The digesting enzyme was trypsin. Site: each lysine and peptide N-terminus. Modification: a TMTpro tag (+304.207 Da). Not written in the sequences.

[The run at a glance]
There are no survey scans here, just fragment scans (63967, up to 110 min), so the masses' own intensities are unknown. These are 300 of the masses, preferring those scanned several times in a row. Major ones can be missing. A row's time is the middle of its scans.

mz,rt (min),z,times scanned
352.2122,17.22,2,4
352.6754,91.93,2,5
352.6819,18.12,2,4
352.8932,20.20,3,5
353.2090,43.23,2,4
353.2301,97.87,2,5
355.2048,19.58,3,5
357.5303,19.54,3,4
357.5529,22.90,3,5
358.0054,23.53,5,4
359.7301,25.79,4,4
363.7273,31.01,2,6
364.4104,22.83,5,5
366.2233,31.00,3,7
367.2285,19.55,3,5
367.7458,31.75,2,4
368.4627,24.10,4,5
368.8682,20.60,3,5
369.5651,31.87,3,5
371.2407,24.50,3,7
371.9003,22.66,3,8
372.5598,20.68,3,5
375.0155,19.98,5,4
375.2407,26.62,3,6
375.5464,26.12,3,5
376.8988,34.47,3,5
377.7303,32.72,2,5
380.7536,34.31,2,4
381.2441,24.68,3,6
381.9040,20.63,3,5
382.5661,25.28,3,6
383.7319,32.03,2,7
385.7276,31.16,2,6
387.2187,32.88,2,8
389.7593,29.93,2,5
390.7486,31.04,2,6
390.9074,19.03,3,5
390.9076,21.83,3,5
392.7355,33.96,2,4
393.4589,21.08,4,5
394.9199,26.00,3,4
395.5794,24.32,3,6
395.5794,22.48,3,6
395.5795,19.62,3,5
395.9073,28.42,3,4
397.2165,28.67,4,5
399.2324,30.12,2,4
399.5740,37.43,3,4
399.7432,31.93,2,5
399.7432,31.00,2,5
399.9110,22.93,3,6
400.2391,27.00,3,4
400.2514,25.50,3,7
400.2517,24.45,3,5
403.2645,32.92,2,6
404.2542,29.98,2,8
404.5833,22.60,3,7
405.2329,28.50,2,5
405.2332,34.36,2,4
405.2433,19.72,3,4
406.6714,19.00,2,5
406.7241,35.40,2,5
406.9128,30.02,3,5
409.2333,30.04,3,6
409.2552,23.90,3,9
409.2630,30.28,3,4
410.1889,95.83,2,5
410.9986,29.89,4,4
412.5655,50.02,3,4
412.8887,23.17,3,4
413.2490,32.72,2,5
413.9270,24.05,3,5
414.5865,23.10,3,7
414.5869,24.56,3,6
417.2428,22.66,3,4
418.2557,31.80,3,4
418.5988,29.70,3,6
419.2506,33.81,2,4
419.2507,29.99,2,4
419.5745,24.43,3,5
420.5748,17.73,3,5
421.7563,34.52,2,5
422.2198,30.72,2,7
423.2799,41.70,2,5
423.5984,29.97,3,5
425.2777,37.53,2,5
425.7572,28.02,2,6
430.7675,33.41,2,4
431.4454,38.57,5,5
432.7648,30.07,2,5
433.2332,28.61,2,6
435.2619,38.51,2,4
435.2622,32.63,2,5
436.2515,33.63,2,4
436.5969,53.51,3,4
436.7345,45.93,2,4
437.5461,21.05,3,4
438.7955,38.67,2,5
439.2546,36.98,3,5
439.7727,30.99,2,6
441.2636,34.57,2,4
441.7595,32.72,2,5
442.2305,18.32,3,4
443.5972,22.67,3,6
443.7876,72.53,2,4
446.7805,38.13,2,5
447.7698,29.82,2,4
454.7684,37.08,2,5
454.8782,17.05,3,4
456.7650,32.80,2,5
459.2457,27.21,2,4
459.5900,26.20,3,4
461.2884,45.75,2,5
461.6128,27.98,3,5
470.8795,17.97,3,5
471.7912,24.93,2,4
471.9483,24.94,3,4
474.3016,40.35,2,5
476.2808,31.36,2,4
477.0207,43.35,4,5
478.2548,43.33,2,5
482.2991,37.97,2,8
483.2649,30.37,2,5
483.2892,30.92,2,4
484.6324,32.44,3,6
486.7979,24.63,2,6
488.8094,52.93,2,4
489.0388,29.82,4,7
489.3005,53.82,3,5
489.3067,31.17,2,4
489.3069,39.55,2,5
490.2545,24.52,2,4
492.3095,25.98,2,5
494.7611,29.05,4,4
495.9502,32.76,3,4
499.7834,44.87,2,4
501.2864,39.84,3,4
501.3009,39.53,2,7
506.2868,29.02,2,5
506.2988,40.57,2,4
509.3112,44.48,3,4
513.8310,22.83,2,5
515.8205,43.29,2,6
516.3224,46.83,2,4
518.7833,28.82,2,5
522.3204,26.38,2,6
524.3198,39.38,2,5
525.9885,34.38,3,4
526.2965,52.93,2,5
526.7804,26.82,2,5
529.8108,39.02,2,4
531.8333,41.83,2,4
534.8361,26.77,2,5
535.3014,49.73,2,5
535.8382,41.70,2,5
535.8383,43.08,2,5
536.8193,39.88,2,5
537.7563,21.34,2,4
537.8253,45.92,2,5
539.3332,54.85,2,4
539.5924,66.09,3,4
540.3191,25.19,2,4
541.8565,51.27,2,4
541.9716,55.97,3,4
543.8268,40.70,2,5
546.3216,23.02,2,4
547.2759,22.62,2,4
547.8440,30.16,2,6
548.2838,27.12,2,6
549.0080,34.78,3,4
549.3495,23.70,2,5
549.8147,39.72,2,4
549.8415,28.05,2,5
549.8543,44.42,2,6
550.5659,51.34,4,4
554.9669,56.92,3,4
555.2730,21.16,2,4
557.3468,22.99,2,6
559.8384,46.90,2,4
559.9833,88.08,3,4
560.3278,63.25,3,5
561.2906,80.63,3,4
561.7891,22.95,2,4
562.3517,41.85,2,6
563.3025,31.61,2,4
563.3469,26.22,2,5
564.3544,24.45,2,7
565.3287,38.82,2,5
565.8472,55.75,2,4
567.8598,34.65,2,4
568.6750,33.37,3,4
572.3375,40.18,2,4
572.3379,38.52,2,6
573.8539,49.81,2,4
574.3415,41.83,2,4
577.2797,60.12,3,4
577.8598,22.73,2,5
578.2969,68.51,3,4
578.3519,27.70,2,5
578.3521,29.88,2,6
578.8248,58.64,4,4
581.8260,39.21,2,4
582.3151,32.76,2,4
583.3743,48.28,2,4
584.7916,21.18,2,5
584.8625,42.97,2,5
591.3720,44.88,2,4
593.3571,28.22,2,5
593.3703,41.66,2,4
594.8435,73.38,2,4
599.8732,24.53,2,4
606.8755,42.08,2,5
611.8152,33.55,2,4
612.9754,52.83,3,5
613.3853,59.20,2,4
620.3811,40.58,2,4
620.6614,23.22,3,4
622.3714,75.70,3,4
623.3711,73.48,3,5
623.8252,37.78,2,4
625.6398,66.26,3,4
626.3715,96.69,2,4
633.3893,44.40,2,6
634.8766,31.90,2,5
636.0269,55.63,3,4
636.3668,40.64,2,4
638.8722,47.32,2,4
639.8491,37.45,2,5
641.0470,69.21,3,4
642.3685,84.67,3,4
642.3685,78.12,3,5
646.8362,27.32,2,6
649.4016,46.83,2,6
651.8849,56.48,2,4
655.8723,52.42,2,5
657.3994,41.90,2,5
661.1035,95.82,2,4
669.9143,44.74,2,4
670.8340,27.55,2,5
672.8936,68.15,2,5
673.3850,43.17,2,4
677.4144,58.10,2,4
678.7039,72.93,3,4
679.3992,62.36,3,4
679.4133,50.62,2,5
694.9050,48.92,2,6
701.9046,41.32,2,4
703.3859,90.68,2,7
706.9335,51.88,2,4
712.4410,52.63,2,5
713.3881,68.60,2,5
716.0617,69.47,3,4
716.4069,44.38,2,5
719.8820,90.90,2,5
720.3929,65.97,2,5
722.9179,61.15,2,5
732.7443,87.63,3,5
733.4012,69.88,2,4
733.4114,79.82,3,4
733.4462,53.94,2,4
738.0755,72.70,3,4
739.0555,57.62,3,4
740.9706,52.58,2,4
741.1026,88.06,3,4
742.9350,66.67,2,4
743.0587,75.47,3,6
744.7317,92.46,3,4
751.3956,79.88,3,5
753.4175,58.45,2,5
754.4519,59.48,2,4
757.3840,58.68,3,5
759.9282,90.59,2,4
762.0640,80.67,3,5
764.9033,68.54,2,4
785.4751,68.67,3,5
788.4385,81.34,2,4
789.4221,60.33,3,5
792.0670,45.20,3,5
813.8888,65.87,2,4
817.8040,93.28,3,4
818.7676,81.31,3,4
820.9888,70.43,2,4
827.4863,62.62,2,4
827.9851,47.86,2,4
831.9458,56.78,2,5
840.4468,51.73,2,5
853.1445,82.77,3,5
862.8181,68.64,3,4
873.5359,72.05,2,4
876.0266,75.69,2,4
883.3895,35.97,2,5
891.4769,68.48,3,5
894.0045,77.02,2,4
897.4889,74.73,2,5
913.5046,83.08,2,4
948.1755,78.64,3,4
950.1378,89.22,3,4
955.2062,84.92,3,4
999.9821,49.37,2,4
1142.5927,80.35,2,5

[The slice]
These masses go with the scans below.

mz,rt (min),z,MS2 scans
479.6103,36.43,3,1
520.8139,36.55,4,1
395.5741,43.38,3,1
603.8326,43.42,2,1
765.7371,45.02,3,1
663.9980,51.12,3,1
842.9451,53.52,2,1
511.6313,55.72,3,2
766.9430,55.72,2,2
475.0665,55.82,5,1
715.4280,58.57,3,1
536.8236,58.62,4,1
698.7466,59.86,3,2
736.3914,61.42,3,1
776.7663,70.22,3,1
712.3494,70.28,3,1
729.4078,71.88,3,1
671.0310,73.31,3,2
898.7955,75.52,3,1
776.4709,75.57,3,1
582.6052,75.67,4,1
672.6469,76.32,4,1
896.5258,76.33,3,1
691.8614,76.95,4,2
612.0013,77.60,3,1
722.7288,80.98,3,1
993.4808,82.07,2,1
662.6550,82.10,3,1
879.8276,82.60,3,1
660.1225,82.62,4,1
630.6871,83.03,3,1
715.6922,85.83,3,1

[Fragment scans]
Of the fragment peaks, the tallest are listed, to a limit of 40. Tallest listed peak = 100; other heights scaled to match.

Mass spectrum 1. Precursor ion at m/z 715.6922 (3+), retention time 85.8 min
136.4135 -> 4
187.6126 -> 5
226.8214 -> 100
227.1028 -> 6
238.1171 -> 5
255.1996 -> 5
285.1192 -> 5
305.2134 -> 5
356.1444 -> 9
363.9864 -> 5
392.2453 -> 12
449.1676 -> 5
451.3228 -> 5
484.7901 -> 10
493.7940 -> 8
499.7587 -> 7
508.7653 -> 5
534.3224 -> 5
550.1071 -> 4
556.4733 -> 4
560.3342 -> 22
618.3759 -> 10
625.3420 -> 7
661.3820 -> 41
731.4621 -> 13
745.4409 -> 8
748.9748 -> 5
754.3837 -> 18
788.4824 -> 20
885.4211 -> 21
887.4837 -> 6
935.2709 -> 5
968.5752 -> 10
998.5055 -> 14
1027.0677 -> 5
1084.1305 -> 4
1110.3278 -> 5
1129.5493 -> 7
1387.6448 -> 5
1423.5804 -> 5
Best match: SPATPEEMLMEIARHE (confidence 99%)
Labelled peaks: 285.1192 y2, 305.2134 whole tag, 356.1444 internal-PEE, 392.2453 b1, 499.7587 y8++, 560.3342 b3, 625.3420 y5, 661.3820 b4, 754.3837 y6, 885.4211 y7, 887.4837 b6, 998.5055 y8, 1129.5493 y9, 1387.6448 y11

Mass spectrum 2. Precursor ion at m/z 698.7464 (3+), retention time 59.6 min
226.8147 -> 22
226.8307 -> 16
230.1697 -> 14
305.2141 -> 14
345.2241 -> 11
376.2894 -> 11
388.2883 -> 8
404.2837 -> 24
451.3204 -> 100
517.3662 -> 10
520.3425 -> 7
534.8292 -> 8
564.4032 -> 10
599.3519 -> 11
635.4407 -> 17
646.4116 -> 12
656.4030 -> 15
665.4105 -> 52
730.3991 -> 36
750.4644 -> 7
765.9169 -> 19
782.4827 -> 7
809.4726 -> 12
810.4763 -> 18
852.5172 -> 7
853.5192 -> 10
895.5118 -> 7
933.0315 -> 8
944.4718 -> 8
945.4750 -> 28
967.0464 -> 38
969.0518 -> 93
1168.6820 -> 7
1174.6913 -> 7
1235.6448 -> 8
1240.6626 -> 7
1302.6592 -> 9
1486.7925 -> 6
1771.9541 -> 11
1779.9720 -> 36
Best match: TKTEEFDAIK (confidence 99%)
Labelled peaks: 305.2141 whole tag, 451.3204 y1, 534.8292 b4++, 564.4032 y2, 599.3519 b5++, 635.4407 y3, 730.3991 b7++, 750.4644 y4, 765.9169 b8++

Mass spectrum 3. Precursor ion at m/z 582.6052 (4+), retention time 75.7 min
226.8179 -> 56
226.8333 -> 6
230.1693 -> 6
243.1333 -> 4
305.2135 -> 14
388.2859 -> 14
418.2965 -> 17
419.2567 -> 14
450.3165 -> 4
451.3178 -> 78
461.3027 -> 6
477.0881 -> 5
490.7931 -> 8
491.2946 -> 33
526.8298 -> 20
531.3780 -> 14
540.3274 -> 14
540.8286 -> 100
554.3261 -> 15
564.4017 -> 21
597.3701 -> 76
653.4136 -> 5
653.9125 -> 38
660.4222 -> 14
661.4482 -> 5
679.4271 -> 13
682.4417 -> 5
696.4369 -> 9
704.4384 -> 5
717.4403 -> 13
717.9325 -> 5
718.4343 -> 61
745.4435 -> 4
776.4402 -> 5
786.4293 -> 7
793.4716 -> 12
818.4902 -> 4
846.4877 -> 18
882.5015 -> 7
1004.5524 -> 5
Best match: EDKVILEVNDLK (confidence 99%)
Labelled peaks: 243.1333 internal-LE, 305.2135 whole tag, 451.3178 y1, 491.2946 b3++, 540.8286 b4++, 564.4017 y2, 597.3701 b5++, 653.9125 b6++, 679.4271 y3, 718.4343 b7++, 776.4402 y4-NH3, 793.4716 y4, 882.5015 b10++, 1004.5524 y6-NH3

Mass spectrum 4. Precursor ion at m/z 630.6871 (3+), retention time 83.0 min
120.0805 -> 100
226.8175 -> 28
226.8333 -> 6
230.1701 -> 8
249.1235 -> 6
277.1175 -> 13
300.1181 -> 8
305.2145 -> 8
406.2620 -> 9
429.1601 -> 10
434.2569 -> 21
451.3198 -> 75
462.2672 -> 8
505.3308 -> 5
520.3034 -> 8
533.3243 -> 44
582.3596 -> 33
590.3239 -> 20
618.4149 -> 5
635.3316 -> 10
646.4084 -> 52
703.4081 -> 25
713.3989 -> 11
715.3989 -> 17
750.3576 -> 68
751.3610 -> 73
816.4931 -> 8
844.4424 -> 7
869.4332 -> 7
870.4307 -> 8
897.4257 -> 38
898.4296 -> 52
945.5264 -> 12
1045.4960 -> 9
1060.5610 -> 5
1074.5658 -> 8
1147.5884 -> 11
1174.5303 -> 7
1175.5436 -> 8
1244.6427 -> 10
Best match: EVIPSDELLQSLSR (confidence 99%)
Labelled peaks: 300.1181 internal-PSD, 305.2145 whole tag, 406.2620 a1, 429.1601 internal-PSDE, 434.2569 b1, 462.2672 y4, 505.3308 a2, 533.3243 b2, 590.3239 y5, 618.4149 a3, 646.4084 b3, 703.4081 y6, 816.4931 y7, 945.5264 b6, 1060.5610 y9, 1074.5658 b7, 1147.5884 y10, 1244.6427 y11
Probable co-eluting peptide: TNDDFFEMMK [z=3] - 451.3198 y1, 520.3034 b2, 582.3596 y2, 635.3316 b3, 713.3989 y3, 750.3576 b4, 897.4257 b5

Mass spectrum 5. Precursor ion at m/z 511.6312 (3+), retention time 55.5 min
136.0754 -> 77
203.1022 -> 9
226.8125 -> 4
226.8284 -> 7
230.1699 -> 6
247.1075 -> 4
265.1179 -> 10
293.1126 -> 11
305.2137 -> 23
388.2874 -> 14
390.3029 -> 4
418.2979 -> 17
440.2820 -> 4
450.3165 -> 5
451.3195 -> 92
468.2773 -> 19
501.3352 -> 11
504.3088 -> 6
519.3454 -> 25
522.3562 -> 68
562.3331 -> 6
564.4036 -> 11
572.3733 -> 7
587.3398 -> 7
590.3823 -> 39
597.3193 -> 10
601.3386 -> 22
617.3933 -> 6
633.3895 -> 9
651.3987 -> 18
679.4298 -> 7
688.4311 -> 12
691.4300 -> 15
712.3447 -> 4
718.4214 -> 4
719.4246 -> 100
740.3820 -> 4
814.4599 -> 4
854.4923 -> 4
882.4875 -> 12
Best match: LTAEYEAK (confidence 99%)
Labelled peaks: 136.0754 Imm-Y, 265.1179 internal-EY-CO, 293.1126 internal-EY, 305.2137 whole tag, 390.3029 a1, 418.2979 b1, 451.3195 y1, 501.3352 b2-H2O, 519.3454 b2, 522.3562 y2, 572.3733 b3-H2O, 590.3823 b3, 633.3895 y3-H2O, 651.3987 y3, 691.4300 a4, 719.4246 b4, 814.4599 y4, 854.4923 a5, 882.4875 b5

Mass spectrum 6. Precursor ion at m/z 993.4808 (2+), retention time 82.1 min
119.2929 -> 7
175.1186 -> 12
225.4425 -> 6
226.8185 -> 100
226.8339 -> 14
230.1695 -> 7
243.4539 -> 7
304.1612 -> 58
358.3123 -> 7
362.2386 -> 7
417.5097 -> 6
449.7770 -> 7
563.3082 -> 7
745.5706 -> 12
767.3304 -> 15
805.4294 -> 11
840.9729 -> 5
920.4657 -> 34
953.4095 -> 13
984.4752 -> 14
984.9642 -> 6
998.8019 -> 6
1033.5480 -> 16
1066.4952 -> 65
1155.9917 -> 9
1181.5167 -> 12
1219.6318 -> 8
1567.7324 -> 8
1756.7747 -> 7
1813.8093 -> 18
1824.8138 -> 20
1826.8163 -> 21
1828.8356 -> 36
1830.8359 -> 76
Best match: GGGSLEDLWSFNDER (confidence 99%)
Labelled peaks: 175.1186 y1, 304.1612 y2, 362.2386 b1, 563.3082 b4, 767.3304 y6, 805.4294 b6, 920.4657 b7, 953.4095 y7, 984.4752 parent-H2O++, 984.9642 parent-NH3++, 1033.5480 b8, 1066.4952 y8, 1181.5167 y9, 1219.6318 b9

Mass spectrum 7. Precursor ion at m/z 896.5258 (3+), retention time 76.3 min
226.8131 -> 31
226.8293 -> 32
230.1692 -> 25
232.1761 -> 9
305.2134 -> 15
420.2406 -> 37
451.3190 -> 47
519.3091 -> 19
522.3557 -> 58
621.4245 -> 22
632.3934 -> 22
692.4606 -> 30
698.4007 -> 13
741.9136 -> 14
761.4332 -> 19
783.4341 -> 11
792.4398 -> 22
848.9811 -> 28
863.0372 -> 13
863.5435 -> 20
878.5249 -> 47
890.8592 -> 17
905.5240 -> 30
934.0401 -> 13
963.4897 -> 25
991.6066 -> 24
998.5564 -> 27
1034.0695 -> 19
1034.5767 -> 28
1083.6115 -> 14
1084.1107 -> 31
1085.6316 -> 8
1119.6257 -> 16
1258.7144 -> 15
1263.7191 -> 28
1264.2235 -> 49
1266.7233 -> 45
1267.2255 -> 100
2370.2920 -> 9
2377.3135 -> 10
Best match: DVIESDKSTLLGEAVAK (confidence 99%)
Labelled peaks: 305.2134 whole tag, 420.2406 b1, 451.3190 y1, 519.3091 b2, 522.3557 y2, 621.4245 y3, 632.3934 b3, 692.4606 y4, 698.4007 b7++, 741.9136 b8++, 761.4332 b4, 783.4341 b9-H2O++, 792.4398 b9++, 848.9811 b10++, 863.0372 y11++, 863.5435 y11++ isotope, 878.5249 y6, 905.5240 b11++, 934.0401 b12++, 963.4897 b6, 991.6066 y7, 998.5564 b13++, 1034.0695 b14++, 1034.5767 b14++ isotope, 1083.6115 b15++, 1084.1107 b15++ isotope

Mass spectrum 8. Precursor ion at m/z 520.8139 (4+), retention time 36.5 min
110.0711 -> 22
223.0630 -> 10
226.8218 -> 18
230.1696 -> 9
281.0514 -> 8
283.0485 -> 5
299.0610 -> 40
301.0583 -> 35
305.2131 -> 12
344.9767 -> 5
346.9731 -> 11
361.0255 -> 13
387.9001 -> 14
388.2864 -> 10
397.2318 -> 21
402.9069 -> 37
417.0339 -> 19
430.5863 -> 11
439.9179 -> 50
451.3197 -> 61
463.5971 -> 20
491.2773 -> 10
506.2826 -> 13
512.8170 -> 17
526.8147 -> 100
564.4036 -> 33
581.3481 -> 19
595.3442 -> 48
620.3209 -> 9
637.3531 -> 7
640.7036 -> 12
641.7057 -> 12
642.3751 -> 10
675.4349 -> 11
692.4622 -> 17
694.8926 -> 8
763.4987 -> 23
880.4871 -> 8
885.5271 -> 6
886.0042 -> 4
Best match: GEEKHQAQIK (confidence 99%)
Labelled peaks: 110.0711 Imm-H, 305.2131 whole tag, 397.2318 b5+++, 439.9179 b6+++, 451.3197 y1, 463.5971 b7+++, 491.2773 b2, 506.2826 b8+++, 526.8147 b4++, 564.4036 y2, 595.3442 b5++, 620.3209 b3, 675.4349 y3-NH3, 692.4622 y3, 694.8926 b7++, 763.4987 y4

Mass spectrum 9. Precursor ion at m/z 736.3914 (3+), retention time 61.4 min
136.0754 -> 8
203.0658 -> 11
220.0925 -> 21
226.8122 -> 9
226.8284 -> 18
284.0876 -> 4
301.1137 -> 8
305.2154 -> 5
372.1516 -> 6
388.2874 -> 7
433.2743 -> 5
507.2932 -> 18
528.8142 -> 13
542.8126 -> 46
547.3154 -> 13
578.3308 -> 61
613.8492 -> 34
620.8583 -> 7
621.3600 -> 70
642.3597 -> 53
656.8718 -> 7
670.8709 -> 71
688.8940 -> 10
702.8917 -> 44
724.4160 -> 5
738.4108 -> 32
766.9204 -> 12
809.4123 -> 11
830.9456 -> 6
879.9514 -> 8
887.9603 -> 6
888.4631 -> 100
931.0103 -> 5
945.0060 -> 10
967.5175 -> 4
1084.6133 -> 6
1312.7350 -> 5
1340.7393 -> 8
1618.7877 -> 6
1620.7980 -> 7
Best match: GANFDKYAGQDIVSN (confidence 99%)
Labelled peaks: 136.0754 Imm-Y, 203.0658 y2-NH3, 220.0925 y2, 301.1137 internal-GQD, 305.2154 whole tag, 372.1516 internal-AGQD, 433.2743 b2, 547.3154 b3, 621.3600 b6++, 702.8917 b7++, 738.4108 b8++, 766.9204 b9++, 809.4123 b5, 830.9456 b10++, 879.9514 b11-NH3++, 888.4631 b11++, 945.0060 b12++

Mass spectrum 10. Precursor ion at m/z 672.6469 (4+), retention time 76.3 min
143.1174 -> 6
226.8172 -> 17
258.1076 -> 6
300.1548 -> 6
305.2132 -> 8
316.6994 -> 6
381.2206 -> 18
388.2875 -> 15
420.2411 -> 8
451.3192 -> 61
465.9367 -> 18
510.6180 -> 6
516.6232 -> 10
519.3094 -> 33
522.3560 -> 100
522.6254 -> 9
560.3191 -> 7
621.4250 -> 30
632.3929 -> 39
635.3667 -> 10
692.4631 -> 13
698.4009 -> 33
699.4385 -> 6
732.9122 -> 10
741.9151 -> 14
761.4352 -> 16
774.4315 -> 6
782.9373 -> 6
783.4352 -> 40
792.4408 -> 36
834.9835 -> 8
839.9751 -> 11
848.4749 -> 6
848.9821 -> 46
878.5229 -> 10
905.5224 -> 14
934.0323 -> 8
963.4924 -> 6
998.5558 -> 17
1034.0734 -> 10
The same neutral mass as scan 7, in a different charge state and at about the same time. Recurring here: scan 7's b12++, b13++, b14++, y1, y2, y3, y4 and y6.
Best match: DVIESDKSTLLGEAVAK (confidence 99%)
Labelled peaks: 258.1076 internal-GEA, 300.1548 internal-LGE, 305.2132 whole tag, 420.2411 b1, 451.3192 y1, 519.3094 b2, 522.3560 y2, 621.4250 y3, 632.3929 b3, 635.3667 internal-SDK, 692.4631 y4, 698.4009 b7++, 732.9122 b8-H2O++, 741.9151 b8++, 761.4352 b4, 783.4352 b9-H2O++, 792.4408 b9++, 839.9751 b10-H2O++, 848.4749 b5, 848.9821 b10++, 878.5229 y6, 905.5224 b11++, 934.0323 b12++, 963.4924 b6, 998.5558 b13++, 1034.0734 b14++

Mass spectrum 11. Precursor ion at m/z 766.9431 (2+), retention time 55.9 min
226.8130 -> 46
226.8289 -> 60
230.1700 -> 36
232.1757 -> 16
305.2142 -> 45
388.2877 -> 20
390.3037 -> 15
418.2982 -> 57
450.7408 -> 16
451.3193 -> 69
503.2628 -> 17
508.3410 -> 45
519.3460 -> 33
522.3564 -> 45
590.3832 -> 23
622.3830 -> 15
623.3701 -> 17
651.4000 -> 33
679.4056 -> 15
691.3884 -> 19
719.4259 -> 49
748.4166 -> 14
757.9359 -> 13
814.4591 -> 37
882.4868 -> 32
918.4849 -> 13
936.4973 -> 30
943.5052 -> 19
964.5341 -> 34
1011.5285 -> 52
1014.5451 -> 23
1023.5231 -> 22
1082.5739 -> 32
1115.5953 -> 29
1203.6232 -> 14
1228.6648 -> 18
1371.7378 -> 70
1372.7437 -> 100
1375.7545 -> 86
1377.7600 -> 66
The same neutral mass as scan 5, in a different charge state and at about the same time. Recurring here: scan 5's b2, b3, b4, b5, y1, y2, y3 and y4.
Best match: LTAEYEAK (confidence 99%)
Labelled peaks: 305.2142 whole tag, 390.3037 a1, 418.2982 b1, 451.3193 y1, 519.3460 b2, 522.3564 y2, 590.3832 b3, 651.4000 y3, 719.4259 b4, 757.9359 parent-H2O++, 814.4591 y4, 882.4868 b5, 943.5052 y5, 1011.5285 b6, 1014.5451 y6, 1082.5739 b7, 1115.5953 y7

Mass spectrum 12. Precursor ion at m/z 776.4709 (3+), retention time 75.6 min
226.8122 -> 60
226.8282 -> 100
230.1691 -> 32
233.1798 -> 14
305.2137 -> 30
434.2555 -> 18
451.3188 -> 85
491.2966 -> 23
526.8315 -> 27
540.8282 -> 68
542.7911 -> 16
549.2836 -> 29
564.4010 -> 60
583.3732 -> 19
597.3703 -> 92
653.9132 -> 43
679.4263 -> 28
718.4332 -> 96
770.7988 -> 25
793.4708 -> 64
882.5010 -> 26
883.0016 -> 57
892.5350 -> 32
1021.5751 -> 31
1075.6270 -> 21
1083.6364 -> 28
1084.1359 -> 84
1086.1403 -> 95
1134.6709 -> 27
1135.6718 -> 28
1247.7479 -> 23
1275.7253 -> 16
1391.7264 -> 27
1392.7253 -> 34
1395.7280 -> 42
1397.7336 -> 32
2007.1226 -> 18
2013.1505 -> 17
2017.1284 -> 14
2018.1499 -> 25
The same neutral mass as scan 3, in a different charge state and at about the same time. The peaks in common include that scan's b5++, b6++, b7++, b10++, y1, y2, y3 and y4.
Best match: EDKVILEVNDLK (confidence 99%)
Labelled peaks: 305.2137 whole tag, 434.2555 b1, 451.3188 y1, 491.2966 b3++, 540.8282 b4++, 549.2836 b2, 564.4010 y2, 597.3703 b5++, 653.9132 b6++, 679.4263 y3, 718.4332 b7++, 770.7988 parent-NH3+++, 793.4708 y4, 882.5010 b10++, 892.5350 y5, 1021.5751 y6, 1134.6709 y7, 1135.6718 y7 isotope, 1247.7479 y8

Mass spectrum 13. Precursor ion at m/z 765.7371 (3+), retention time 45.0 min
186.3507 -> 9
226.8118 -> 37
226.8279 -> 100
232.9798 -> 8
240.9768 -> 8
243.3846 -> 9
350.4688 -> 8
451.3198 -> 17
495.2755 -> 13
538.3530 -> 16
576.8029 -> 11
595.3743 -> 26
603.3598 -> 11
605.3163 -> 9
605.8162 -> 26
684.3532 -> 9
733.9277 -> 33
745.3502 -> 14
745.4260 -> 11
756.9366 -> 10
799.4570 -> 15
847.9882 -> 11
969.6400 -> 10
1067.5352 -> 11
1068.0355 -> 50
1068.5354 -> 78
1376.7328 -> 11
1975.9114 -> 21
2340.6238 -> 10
Best match: GRGSGQAAYGASEGFGSK (confidence 90%)
Labelled peaks: 451.3198 y1, 495.2755 b8++, 538.3530 y2, 576.8029 b9++, 595.3743 y3, 605.3163 b10++, 684.3532 b12++, 799.4570 y5

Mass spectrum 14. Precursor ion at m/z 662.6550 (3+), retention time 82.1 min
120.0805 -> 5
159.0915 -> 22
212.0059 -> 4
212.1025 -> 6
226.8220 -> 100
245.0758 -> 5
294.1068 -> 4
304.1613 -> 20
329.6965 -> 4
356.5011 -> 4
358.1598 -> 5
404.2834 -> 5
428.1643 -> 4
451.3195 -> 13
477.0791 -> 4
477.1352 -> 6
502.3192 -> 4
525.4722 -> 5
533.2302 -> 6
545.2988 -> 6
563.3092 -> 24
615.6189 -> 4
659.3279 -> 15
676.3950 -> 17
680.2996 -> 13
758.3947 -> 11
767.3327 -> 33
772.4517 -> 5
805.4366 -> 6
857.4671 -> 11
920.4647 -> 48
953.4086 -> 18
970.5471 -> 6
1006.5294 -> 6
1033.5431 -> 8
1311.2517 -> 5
Same neutral mass as scan 6, in a different charge state and at about the same time. The peaks in common include that scan's b4, b6, b7, b8, y2, y6 and y7.
Best match: GGGSLEDLWSFNDER (confidence 99%)
Labelled peaks: 120.0805 Imm-F, 159.0915 Imm-W, 245.0758 internal-ED, 304.1613 y2, 358.1598 internal-LED, 533.2302 y4, 545.2988 b4-H2O, 563.3092 b4, 676.3950 b5, 680.2996 y5, 767.3327 y6, 805.4366 b6, 920.4647 b7, 953.4086 y7, 1033.5431 b8

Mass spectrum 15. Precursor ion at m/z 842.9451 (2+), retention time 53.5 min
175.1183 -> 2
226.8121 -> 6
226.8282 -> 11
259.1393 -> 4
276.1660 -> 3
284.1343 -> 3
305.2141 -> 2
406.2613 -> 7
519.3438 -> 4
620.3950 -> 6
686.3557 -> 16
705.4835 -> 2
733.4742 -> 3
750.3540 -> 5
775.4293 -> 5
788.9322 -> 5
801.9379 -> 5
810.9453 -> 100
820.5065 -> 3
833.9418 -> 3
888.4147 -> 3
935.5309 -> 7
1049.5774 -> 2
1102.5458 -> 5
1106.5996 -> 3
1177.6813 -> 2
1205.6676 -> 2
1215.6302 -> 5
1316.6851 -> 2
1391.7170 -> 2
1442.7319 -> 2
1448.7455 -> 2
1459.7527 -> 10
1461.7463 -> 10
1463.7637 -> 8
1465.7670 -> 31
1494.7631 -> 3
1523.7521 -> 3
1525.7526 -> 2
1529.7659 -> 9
Best match: TLTISDNGVGM(ox)TR (confidence 99%)
Labelled peaks: 175.1183 y1, 259.1393 y2-NH3, 276.1660 y2, 305.2141 whole tag, 406.2613 b1, 519.3438 b2, 620.3950 b3, 686.3557 y7-CH4SO, 705.4835 a4, 733.4742 b4, 750.3540 y7, 810.9453 parent-CH4SO++, 820.5065 b5, 833.9418 parent-H2O++, 888.4147 y9-CH4SO, 935.5309 b6, 1049.5774 b7, 1102.5458 y11-CH4SO, 1106.5996 b8, 1205.6676 b9, 1215.6302 y12-CH4SO, 1391.7170 b11-H2O

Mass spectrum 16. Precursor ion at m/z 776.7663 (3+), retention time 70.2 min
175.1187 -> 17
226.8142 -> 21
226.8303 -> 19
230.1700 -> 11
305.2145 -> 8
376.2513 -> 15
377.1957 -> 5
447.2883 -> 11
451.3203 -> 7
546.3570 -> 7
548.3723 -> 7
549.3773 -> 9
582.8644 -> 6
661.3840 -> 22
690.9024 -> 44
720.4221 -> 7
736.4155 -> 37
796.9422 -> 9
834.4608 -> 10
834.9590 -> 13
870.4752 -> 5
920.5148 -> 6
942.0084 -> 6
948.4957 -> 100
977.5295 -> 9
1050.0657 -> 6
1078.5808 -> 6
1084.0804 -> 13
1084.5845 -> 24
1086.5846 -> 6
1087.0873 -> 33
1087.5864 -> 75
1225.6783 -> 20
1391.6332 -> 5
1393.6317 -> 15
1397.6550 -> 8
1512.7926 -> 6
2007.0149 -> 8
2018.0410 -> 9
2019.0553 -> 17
Best match: AAVDAKTDPDFVIMAR (confidence 99%)
Labelled peaks: 175.1187 y1, 305.2145 whole tag, 376.2513 b1, 377.1957 y3, 447.2883 b2, 546.3570 b3, 582.8644 b6++, 661.3840 b4, 690.9024 b8++, 720.4221 internal-DAKT, 736.4155 y6, 796.9422 b10++, 834.4608 y12++, 834.9590 y12++ isotope, 870.4752 b11++, 948.4957 y8

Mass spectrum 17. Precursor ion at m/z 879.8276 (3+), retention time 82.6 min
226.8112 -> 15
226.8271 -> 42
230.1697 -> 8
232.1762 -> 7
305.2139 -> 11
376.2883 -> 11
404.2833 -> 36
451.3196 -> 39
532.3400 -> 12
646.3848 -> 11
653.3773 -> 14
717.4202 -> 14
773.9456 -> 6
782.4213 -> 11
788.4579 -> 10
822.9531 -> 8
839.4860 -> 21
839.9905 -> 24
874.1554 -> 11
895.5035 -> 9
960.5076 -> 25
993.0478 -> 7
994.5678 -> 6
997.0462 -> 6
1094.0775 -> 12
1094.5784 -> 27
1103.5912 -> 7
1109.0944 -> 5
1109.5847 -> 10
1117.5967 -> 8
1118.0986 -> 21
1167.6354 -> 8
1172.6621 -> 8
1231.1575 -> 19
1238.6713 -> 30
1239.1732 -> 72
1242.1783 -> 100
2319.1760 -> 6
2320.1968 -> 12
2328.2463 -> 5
Best match: VQNAAGDIVSLRDVIESDK (confidence 99%)
Labelled peaks: 305.2139 whole tag, 376.2883 a1, 404.2833 b1, 451.3196 y1, 532.3400 b2, 646.3848 b3, 653.3773 y3, 717.4202 b4, 773.9456 y11-H2O++, 782.4213 y4, 788.4579 b5, 839.4860 y12++, 839.9905 y12++ isotope, 874.1554 parent-NH3+++, 895.5035 y5, 960.5076 b7, 993.0478 b16++, 994.5678 y6, 1094.0775 b18++, 1094.5784 b18++ isotope, 1109.0944 y18-NH3++, 1109.5847 y7, 1117.5967 y18++, 1172.6621 b9

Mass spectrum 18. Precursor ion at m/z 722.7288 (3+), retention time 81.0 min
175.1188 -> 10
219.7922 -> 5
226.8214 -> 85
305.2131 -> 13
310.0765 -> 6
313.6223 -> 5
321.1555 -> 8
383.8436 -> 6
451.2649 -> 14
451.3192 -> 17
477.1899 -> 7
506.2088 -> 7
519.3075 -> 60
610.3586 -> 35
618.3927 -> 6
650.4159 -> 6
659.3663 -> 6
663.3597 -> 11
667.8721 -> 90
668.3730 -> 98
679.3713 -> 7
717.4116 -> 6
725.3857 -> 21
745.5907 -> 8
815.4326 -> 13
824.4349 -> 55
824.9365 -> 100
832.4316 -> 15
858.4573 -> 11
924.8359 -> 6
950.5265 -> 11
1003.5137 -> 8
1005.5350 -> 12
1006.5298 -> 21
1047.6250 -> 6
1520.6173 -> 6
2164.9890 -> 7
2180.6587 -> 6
Best match: VDPTN(deam)DRLSALVEIYR (confidence 99%)
Labelled peaks: 175.1188 y1, 305.2131 whole tag, 321.1555 y2-NH3, 451.2649 y3, 519.3075 b2, 610.3586 y10++, 667.8721 y11++, 668.3730 y11++ isotope, 679.3713 y5, 717.4116 b4, 725.3857 y12++, 815.4326 y14-H2O++, 824.4349 y14++, 824.9365 y14++ isotope, 832.4316 b5, 858.4573 b13++, 950.5265 y8

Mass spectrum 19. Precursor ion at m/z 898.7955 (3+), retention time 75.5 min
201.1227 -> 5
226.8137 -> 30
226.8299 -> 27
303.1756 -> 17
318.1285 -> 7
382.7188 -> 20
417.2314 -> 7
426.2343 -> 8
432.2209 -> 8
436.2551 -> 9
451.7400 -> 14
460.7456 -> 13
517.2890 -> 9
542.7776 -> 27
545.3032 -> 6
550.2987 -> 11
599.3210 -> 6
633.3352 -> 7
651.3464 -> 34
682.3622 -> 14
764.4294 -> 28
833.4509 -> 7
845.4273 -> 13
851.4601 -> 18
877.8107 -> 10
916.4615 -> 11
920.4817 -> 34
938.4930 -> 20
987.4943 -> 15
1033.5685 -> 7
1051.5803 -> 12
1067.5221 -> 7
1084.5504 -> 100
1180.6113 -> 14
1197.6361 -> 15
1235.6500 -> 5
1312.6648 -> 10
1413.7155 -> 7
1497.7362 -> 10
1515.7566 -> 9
Best match: MNTISSLETTDLPAAYHIEQR (confidence 99%)
Labelled peaks: 201.1227 internal-IS, 303.1756 y2, 318.1285 internal-TTD, 432.2209 y3, 436.2551 b1, 542.7776 y9++, 545.3032 y4, 550.2987 b2, 599.3210 y10++, 633.3352 b3-H2O, 651.3464 b3, 682.3622 y5, 764.4294 b4, 833.4509 b5-H2O, 845.4273 y6, 851.4601 b5, 916.4615 y7, 920.4817 b6-H2O, 938.4930 b6, 987.4943 y8, 1033.5685 b7-H2O, 1051.5803 b7, 1067.5221 y9-NH3, 1084.5504 y9, 1180.6113 b8, 1197.6361 y10, 1312.6648 y11, 1413.7155 y12, 1497.7362 b11

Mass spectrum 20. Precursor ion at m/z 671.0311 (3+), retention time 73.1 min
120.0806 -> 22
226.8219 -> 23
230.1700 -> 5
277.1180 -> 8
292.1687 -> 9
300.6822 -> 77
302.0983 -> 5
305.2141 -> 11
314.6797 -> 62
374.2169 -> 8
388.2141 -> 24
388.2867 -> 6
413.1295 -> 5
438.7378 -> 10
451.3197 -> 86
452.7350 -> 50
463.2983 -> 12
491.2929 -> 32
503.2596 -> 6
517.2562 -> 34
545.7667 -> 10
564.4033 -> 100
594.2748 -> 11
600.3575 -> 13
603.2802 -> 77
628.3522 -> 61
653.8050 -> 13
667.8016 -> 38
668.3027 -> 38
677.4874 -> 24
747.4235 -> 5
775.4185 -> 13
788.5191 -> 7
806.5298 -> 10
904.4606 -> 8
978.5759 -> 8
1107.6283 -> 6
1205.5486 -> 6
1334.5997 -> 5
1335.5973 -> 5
Best match: WHFEEGDEILK (confidence 99%)
Labelled peaks: 120.0806 Imm-F, 277.1180 internal-FE, 302.0983 internal-EGD, 305.2141 whole tag, 314.6797 b2++, 388.2141 b3++, 451.3197 y1, 452.7350 b4++, 463.2983 a1, 491.2929 b1, 517.2562 b5++, 545.7667 b6++, 564.4033 y2, 594.2748 b7-H2O++, 600.3575 a2, 603.2802 b7++, 628.3522 b2, 667.8016 b8++, 668.3027 b8++ isotope, 677.4874 y3, 747.4235 a3, 775.4185 b3, 788.5191 y4-H2O, 806.5298 y4, 904.4606 b4, 978.5759 y6, 1107.6283 y7, 1205.5486 b7, 1334.5997 b8, 1335.5973 b8 isotope

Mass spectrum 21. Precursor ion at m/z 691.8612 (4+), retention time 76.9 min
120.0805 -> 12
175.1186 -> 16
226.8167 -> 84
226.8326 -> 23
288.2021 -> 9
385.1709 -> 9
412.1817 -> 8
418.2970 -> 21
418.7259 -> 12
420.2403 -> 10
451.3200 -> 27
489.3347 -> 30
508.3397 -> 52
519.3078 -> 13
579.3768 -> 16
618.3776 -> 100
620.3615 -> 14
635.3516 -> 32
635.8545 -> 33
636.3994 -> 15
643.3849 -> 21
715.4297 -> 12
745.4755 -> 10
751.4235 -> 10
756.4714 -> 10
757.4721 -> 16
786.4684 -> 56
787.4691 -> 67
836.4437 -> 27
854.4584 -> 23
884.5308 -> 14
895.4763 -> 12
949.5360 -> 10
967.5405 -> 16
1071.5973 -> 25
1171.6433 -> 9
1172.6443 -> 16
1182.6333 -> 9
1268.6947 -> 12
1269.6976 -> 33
Best match: DVTFSLPEGQTSGFVGSN(deam)GAGK (confidence 90%)
Labelled peaks: 120.0805 Imm-F, 412.1817 internal-PEGQ, 420.2403 b1, 451.3200 y1, 508.3397 y2, 519.3078 b2, 579.3768 y3, 620.3615 b3, 636.3994 y4, 751.4235 y5, 836.4437 b5-H2O, 854.4584 b5, 895.4763 y7, 949.5360 b6-H2O, 967.5405 b6

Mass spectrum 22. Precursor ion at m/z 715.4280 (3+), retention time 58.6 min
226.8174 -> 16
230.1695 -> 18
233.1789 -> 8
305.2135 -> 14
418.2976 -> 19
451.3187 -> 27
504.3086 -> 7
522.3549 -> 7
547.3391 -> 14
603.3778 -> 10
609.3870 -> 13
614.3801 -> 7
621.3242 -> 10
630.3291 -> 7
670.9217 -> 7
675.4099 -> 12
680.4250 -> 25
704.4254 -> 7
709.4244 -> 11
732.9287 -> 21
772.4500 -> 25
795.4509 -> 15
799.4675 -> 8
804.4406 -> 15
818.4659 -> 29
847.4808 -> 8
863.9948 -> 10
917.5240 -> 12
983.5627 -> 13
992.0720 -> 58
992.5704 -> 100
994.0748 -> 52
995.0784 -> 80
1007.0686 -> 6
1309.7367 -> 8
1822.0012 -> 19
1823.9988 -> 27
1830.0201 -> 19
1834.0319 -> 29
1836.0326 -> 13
Best match: LEQEIKDTQK (confidence 99%)
Labelled peaks: 305.2135 whole tag, 418.2976 b1, 451.3187 y1, 547.3391 b2, 614.3801 y5++, 670.9217 y6++, 680.4250 y3, 709.4244 parent-H2O+++, 732.9287 b7++, 795.4509 y4, 799.4675 y8++, 804.4406 b4, 847.4808 b9++, 863.9948 y9++, 917.5240 b5
Probable co-eluting peptide: QAVTNPENTIYSAK [z=3] - 504.3086 b2, 522.3549 y2, 603.3778 b3, 609.3870 y3, 704.4254 b4, 772.4500 y4, 818.4659 b5

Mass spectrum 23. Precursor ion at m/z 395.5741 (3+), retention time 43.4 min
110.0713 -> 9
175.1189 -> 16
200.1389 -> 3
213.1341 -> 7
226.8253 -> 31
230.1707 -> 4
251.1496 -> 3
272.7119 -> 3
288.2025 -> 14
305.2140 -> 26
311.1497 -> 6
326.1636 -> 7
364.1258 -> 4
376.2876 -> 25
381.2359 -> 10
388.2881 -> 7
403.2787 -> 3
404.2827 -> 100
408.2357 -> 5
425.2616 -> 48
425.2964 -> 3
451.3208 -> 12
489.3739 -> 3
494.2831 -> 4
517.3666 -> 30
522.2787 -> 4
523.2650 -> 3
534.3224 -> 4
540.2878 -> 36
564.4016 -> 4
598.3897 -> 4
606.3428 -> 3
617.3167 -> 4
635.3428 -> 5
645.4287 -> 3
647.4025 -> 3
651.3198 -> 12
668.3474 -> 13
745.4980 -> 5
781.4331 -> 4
Best match: VLQN(deam)HLR (confidence 99%)
Labelled peaks: 110.0713 Imm-H, 175.1189 y1, 213.1341 y3++, 251.1496 internal-HL, 288.2025 y2, 305.2140 whole tag, 326.1636 y5-NH3++, 376.2876 a1, 404.2827 b1, 408.2357 y3-NH3, 425.2616 y3, 489.3739 a2, 517.3666 b2, 522.2787 y4-H2O, 523.2650 y4-NH3, 540.2878 y4, 645.4287 b3, 651.3198 y5-NH3, 668.3474 y5, 781.4331 y6

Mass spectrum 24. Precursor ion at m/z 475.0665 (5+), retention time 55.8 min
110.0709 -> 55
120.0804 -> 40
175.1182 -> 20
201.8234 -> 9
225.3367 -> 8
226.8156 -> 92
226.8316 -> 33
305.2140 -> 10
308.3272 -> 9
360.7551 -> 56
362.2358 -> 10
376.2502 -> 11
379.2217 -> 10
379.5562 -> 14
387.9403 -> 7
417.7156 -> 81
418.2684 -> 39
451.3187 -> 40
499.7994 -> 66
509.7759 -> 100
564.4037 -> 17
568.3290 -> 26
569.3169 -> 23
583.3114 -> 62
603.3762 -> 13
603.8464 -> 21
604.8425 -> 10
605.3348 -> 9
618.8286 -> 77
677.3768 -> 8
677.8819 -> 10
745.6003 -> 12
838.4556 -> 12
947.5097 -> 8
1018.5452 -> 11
Best match: REEDLAFAHYN(deam)LKR (confidence 98%)
Labelled peaks: 110.0709 Imm-H, 120.0804 Imm-F, 175.1182 y1, 305.2140 whole tag, 360.7551 y3++, 379.2217 y6+++, 417.7156 b4++, 418.2684 y4++, 499.7994 y5++, 509.7759 b6++, 568.3290 y6++, 583.3114 b7++, 603.8464 y7++, 618.8286 b8++, 677.3768 y8++, 677.8819 y8++ isotope, 947.5097 b5, 1018.5452 b6

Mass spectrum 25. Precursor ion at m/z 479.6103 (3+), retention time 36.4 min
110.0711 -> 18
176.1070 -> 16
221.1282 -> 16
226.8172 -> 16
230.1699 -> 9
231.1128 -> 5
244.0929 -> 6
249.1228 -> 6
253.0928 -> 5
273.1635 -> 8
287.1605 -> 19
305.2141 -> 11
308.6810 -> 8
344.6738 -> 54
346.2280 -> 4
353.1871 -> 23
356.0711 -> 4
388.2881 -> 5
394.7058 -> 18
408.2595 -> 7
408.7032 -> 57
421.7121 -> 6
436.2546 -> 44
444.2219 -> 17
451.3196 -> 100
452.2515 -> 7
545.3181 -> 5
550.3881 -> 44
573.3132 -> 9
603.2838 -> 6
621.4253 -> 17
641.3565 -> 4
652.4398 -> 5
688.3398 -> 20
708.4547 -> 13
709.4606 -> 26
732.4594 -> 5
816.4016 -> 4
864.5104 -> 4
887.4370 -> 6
Best match: MHDQAVK (confidence 99%)
Labelled peaks: 110.0711 Imm-H, 244.0929 internal-DQ, 253.0928 internal-HD, 287.1605 b2++, 305.2141 whole tag, 344.6738 b3++, 408.2595 a1, 408.7032 b4++, 436.2546 b1, 444.2219 b5++, 451.3196 y1, 545.3181 a2, 550.3881 y2, 573.3132 b2, 621.4253 y3, 688.3398 b3, 732.4594 y4-NH3, 816.4016 b4, 864.5104 y5, 887.4370 b5

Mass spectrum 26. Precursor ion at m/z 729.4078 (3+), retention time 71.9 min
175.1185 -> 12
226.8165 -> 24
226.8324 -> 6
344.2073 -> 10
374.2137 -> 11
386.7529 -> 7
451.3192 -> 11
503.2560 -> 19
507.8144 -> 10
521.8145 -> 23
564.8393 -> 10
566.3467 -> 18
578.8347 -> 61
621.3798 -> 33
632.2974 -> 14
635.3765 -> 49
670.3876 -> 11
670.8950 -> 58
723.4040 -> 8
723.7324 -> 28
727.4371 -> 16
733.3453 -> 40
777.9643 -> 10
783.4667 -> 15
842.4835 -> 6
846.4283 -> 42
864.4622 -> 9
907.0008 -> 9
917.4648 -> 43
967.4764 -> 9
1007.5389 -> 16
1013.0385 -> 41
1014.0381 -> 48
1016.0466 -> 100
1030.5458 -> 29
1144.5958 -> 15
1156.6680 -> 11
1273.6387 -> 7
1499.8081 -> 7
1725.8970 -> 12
Best match: RPELLENLALTEEQAR (confidence 99%)
Labelled peaks: 175.1185 y1, 344.2073 b3++, 374.2137 y3, 503.2560 y4, 521.8145 b6++, 578.8347 b7++, 632.2974 y5, 635.3765 b8++, 670.3876 b3-NH3, 670.8950 b9++, 723.4040 parent-H2O+++, 723.7324 parent-NH3+++, 727.4371 b10++, 733.3453 y6, 777.9643 b11++, 783.4667 b4-NH3, 842.4835 b12++, 846.4283 y7, 907.0008 b13++, 917.4648 y8, 1030.5458 y9, 1144.5958 y10, 1156.6680 b7, 1273.6387 y11, 1499.8081 y13, 1725.8970 y15

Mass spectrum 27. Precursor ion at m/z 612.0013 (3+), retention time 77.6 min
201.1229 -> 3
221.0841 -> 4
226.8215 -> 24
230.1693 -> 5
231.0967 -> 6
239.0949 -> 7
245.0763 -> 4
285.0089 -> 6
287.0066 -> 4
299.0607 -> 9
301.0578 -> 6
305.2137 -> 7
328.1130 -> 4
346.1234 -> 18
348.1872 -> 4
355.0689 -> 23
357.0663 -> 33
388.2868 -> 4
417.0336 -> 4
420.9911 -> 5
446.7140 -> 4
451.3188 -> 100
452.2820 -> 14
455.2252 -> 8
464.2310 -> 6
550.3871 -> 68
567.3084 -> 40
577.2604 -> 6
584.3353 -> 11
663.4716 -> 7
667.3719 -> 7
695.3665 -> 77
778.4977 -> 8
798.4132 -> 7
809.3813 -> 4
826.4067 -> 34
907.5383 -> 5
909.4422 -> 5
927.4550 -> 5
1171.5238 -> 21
Best match: FDQMTEDLVK (confidence 99%)
Labelled peaks: 231.0967 internal-TE, 245.0763 internal-ED, 305.2137 whole tag, 328.1130 internal-TED-H2O, 346.1234 internal-TED, 451.3188 y1, 452.2820 b1, 550.3871 y2, 567.3084 b2, 663.4716 y3, 667.3719 a3, 695.3665 b3, 778.4977 y4, 798.4132 a4, 809.3813 b4-NH3, 826.4067 b4, 907.5383 y5, 909.4422 b5-H2O, 927.4550 b5, 1171.5238 b7

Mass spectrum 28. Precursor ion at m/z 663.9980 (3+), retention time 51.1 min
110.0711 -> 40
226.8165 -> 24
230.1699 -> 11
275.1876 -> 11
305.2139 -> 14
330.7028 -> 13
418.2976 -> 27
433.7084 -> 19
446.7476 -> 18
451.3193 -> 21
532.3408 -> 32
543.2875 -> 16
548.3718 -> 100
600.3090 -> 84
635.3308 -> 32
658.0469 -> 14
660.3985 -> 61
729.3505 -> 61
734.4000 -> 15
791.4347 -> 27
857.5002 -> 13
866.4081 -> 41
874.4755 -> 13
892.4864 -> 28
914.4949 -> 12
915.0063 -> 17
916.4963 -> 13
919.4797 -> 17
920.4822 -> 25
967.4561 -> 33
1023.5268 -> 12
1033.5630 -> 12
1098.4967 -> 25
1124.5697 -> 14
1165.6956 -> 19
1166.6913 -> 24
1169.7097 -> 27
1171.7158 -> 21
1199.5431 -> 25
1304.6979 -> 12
Best match: INQMTMTHEGPVGDR (confidence 99%)
Labelled peaks: 110.0711 Imm-H, 305.2139 whole tag, 418.2976 b1, 433.7084 y8++, 532.3408 b2, 543.2875 y5, 600.3090 y6, 660.3985 b3, 729.3505 y7, 791.4347 b4, 866.4081 y8, 874.4755 b5-H2O, 892.4864 b5, 967.4561 y9, 1023.5268 b6, 1098.4967 y10, 1124.5697 b7, 1199.5431 y11

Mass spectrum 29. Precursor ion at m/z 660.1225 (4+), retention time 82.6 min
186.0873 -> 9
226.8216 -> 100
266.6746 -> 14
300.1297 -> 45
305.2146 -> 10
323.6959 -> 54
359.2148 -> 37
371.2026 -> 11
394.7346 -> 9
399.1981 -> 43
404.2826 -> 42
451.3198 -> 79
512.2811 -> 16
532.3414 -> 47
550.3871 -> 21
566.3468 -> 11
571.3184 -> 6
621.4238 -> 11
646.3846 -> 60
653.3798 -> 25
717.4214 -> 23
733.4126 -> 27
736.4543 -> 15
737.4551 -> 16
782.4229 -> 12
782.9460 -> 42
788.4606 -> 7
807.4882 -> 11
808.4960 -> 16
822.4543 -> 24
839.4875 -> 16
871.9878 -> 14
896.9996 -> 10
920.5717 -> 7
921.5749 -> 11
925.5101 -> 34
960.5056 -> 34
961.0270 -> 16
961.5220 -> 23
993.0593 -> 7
Same neutral mass as scan 17, in a different charge state and at about the same time. The peaks in common include scan 17's b4, b5, b7, b16++, y1, y3, y4 and y12++.
Best match: VQNAAGDIVSLRDVIESDK (confidence 99%)
Labelled peaks: 186.0873 internal-NA, 305.2146 whole tag, 371.2026 internal-RDV, 404.2826 b1, 451.3198 y1, 532.3414 b2, 566.3468 y2, 646.3846 b3, 653.3798 y3, 717.4214 b4, 733.4126 y10++, 782.4229 y4, 782.9460 y11++, 788.4606 b5, 822.4543 b13++, 839.4875 y12++, 871.9878 b14++, 896.9996 y13++, 925.5101 y14++, 960.5056 b7, 961.0270 y15++, 961.5220 y15++ isotope, 993.0593 b16++

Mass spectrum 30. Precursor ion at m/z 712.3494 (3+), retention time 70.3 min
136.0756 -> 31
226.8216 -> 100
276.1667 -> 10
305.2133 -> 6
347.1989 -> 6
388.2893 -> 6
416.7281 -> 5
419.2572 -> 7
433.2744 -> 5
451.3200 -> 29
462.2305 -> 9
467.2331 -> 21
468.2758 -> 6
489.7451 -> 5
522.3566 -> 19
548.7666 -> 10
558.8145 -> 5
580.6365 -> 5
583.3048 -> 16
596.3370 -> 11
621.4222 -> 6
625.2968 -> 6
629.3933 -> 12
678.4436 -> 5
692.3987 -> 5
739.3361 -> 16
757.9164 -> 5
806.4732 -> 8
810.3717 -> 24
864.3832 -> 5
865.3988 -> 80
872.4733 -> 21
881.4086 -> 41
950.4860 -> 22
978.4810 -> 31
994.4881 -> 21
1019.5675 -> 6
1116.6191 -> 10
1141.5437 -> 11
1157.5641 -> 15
Best match: YDAN(-nh3)NIYLAANYGETR (confidence 35%); else YDANN(-nh3)IYLAANYGETR (confidence 35%); else other (confidence 30%)
Labelled peaks for the first candidate: 136.0756 Imm-Y, 276.1667 y2, 305.2133 whole tag, 462.2305 y4, 468.2758 b1, 583.3048 b2, 625.2968 y5, 739.3361 y6, 810.3717 y7, 864.3832 y8-NH3, 865.3988 b5, 881.4086 y8, 950.4860 a6, 978.4810 b6, 994.4881 y9, 1141.5437 b7, 1157.5641 y10

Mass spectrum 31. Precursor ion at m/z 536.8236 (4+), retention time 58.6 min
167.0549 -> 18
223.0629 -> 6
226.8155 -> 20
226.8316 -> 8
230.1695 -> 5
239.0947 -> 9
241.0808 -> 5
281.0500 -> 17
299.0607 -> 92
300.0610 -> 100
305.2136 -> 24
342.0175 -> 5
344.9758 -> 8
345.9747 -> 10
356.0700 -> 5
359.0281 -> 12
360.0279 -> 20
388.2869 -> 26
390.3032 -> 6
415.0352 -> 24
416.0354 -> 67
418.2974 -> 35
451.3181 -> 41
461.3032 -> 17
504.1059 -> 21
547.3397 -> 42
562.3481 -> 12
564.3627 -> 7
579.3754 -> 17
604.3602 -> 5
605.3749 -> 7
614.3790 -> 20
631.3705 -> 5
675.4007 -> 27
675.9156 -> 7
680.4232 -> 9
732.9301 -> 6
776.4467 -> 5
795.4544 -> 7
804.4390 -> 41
Same neutral mass as scan 22, at another charge and at about the same time. Shared peaks include that scan's b1, b2, b4, b7++, y1, y3, y4 and y5++.
Best match: LEQEIKDTQK (confidence 99%)
Labelled peaks: 305.2136 whole tag, 390.3032 a1, 418.2974 b1, 451.3181 y1, 547.3397 b2, 562.3481 y2-NH3, 579.3754 y2, 605.3749 y5-H2O++, 614.3790 y5++, 675.4007 b3, 680.4232 y3, 732.9301 b7++, 776.4467 a4, 795.4544 y4, 804.4390 b4

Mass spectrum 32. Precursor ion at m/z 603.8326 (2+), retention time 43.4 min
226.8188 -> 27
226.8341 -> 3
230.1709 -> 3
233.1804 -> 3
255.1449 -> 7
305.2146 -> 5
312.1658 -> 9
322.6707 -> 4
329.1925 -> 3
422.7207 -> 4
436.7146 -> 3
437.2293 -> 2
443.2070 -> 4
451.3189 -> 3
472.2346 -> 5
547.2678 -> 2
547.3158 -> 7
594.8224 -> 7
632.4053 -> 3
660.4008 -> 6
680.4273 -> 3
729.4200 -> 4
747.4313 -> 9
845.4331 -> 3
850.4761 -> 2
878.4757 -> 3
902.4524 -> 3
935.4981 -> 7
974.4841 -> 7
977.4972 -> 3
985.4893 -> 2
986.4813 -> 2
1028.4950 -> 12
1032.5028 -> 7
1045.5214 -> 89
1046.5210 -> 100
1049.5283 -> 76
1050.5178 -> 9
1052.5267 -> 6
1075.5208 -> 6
Best match: GGAGISMGPR (confidence 99%)
Labelled peaks: 255.1449 y2-NH3, 305.2146 whole tag, 312.1658 y3-NH3, 329.1925 y3, 443.2070 y4-NH3, 547.2678 y5, 547.3158 b4, 594.8224 parent-H2O++, 632.4053 a5, 660.4008 b5, 729.4200 b6-H2O, 747.4313 b6, 845.4331 y9, 850.4761 a7, 878.4757 b7, 935.4981 b8

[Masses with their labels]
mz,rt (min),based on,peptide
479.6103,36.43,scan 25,MHDQAVK
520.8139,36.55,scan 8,GEEKHQAQIK
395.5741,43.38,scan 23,VLQN(deam)HLR
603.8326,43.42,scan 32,GGAGISMGPR
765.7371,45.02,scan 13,GRGSGQAAYGASEGFGSK
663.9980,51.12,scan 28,INQMTMTHEGPVGDR
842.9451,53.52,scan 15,TLTISDNGVGM(ox)TR
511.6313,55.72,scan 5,LTAEYEAK
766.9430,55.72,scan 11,LTAEYEAK
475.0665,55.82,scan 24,REEDLAFAHYN(deam)LKR
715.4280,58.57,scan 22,LEQEIKDTQK
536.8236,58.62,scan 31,LEQEIKDTQK
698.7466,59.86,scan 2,TKTEEFDAIK
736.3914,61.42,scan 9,GANFDKYAGQDIVSN
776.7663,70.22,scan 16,AAVDAKTDPDFVIMAR
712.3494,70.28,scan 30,YDAN(-nh3)NIYLAANYGETR (only a guess)
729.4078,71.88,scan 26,RPELLENLALTEEQAR
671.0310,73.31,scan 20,WHFEEGDEILK
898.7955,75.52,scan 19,MNTISSLETTDLPAAYHIEQR
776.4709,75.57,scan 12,EDKVILEVNDLK
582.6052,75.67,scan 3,EDKVILEVNDLK
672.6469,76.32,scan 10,DVIESDKSTLLGEAVAK
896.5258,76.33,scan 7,DVIESDKSTLLGEAVAK
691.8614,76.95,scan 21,DVTFSLPEGQTSGFVGSN(deam)GAGK
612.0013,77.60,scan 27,FDQMTEDLVK
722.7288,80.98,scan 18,VDPTN(deam)DRLSALVEIYR
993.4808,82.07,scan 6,GGGSLEDLWSFNDER
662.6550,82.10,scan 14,GGGSLEDLWSFNDER
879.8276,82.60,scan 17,VQNAAGDIVSLRDVIESDK
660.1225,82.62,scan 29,VQNAAGDIVSLRDVIESDK
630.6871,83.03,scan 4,EVIPSDELLQSLSR
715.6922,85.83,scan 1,SPATPEEMLMEIARHE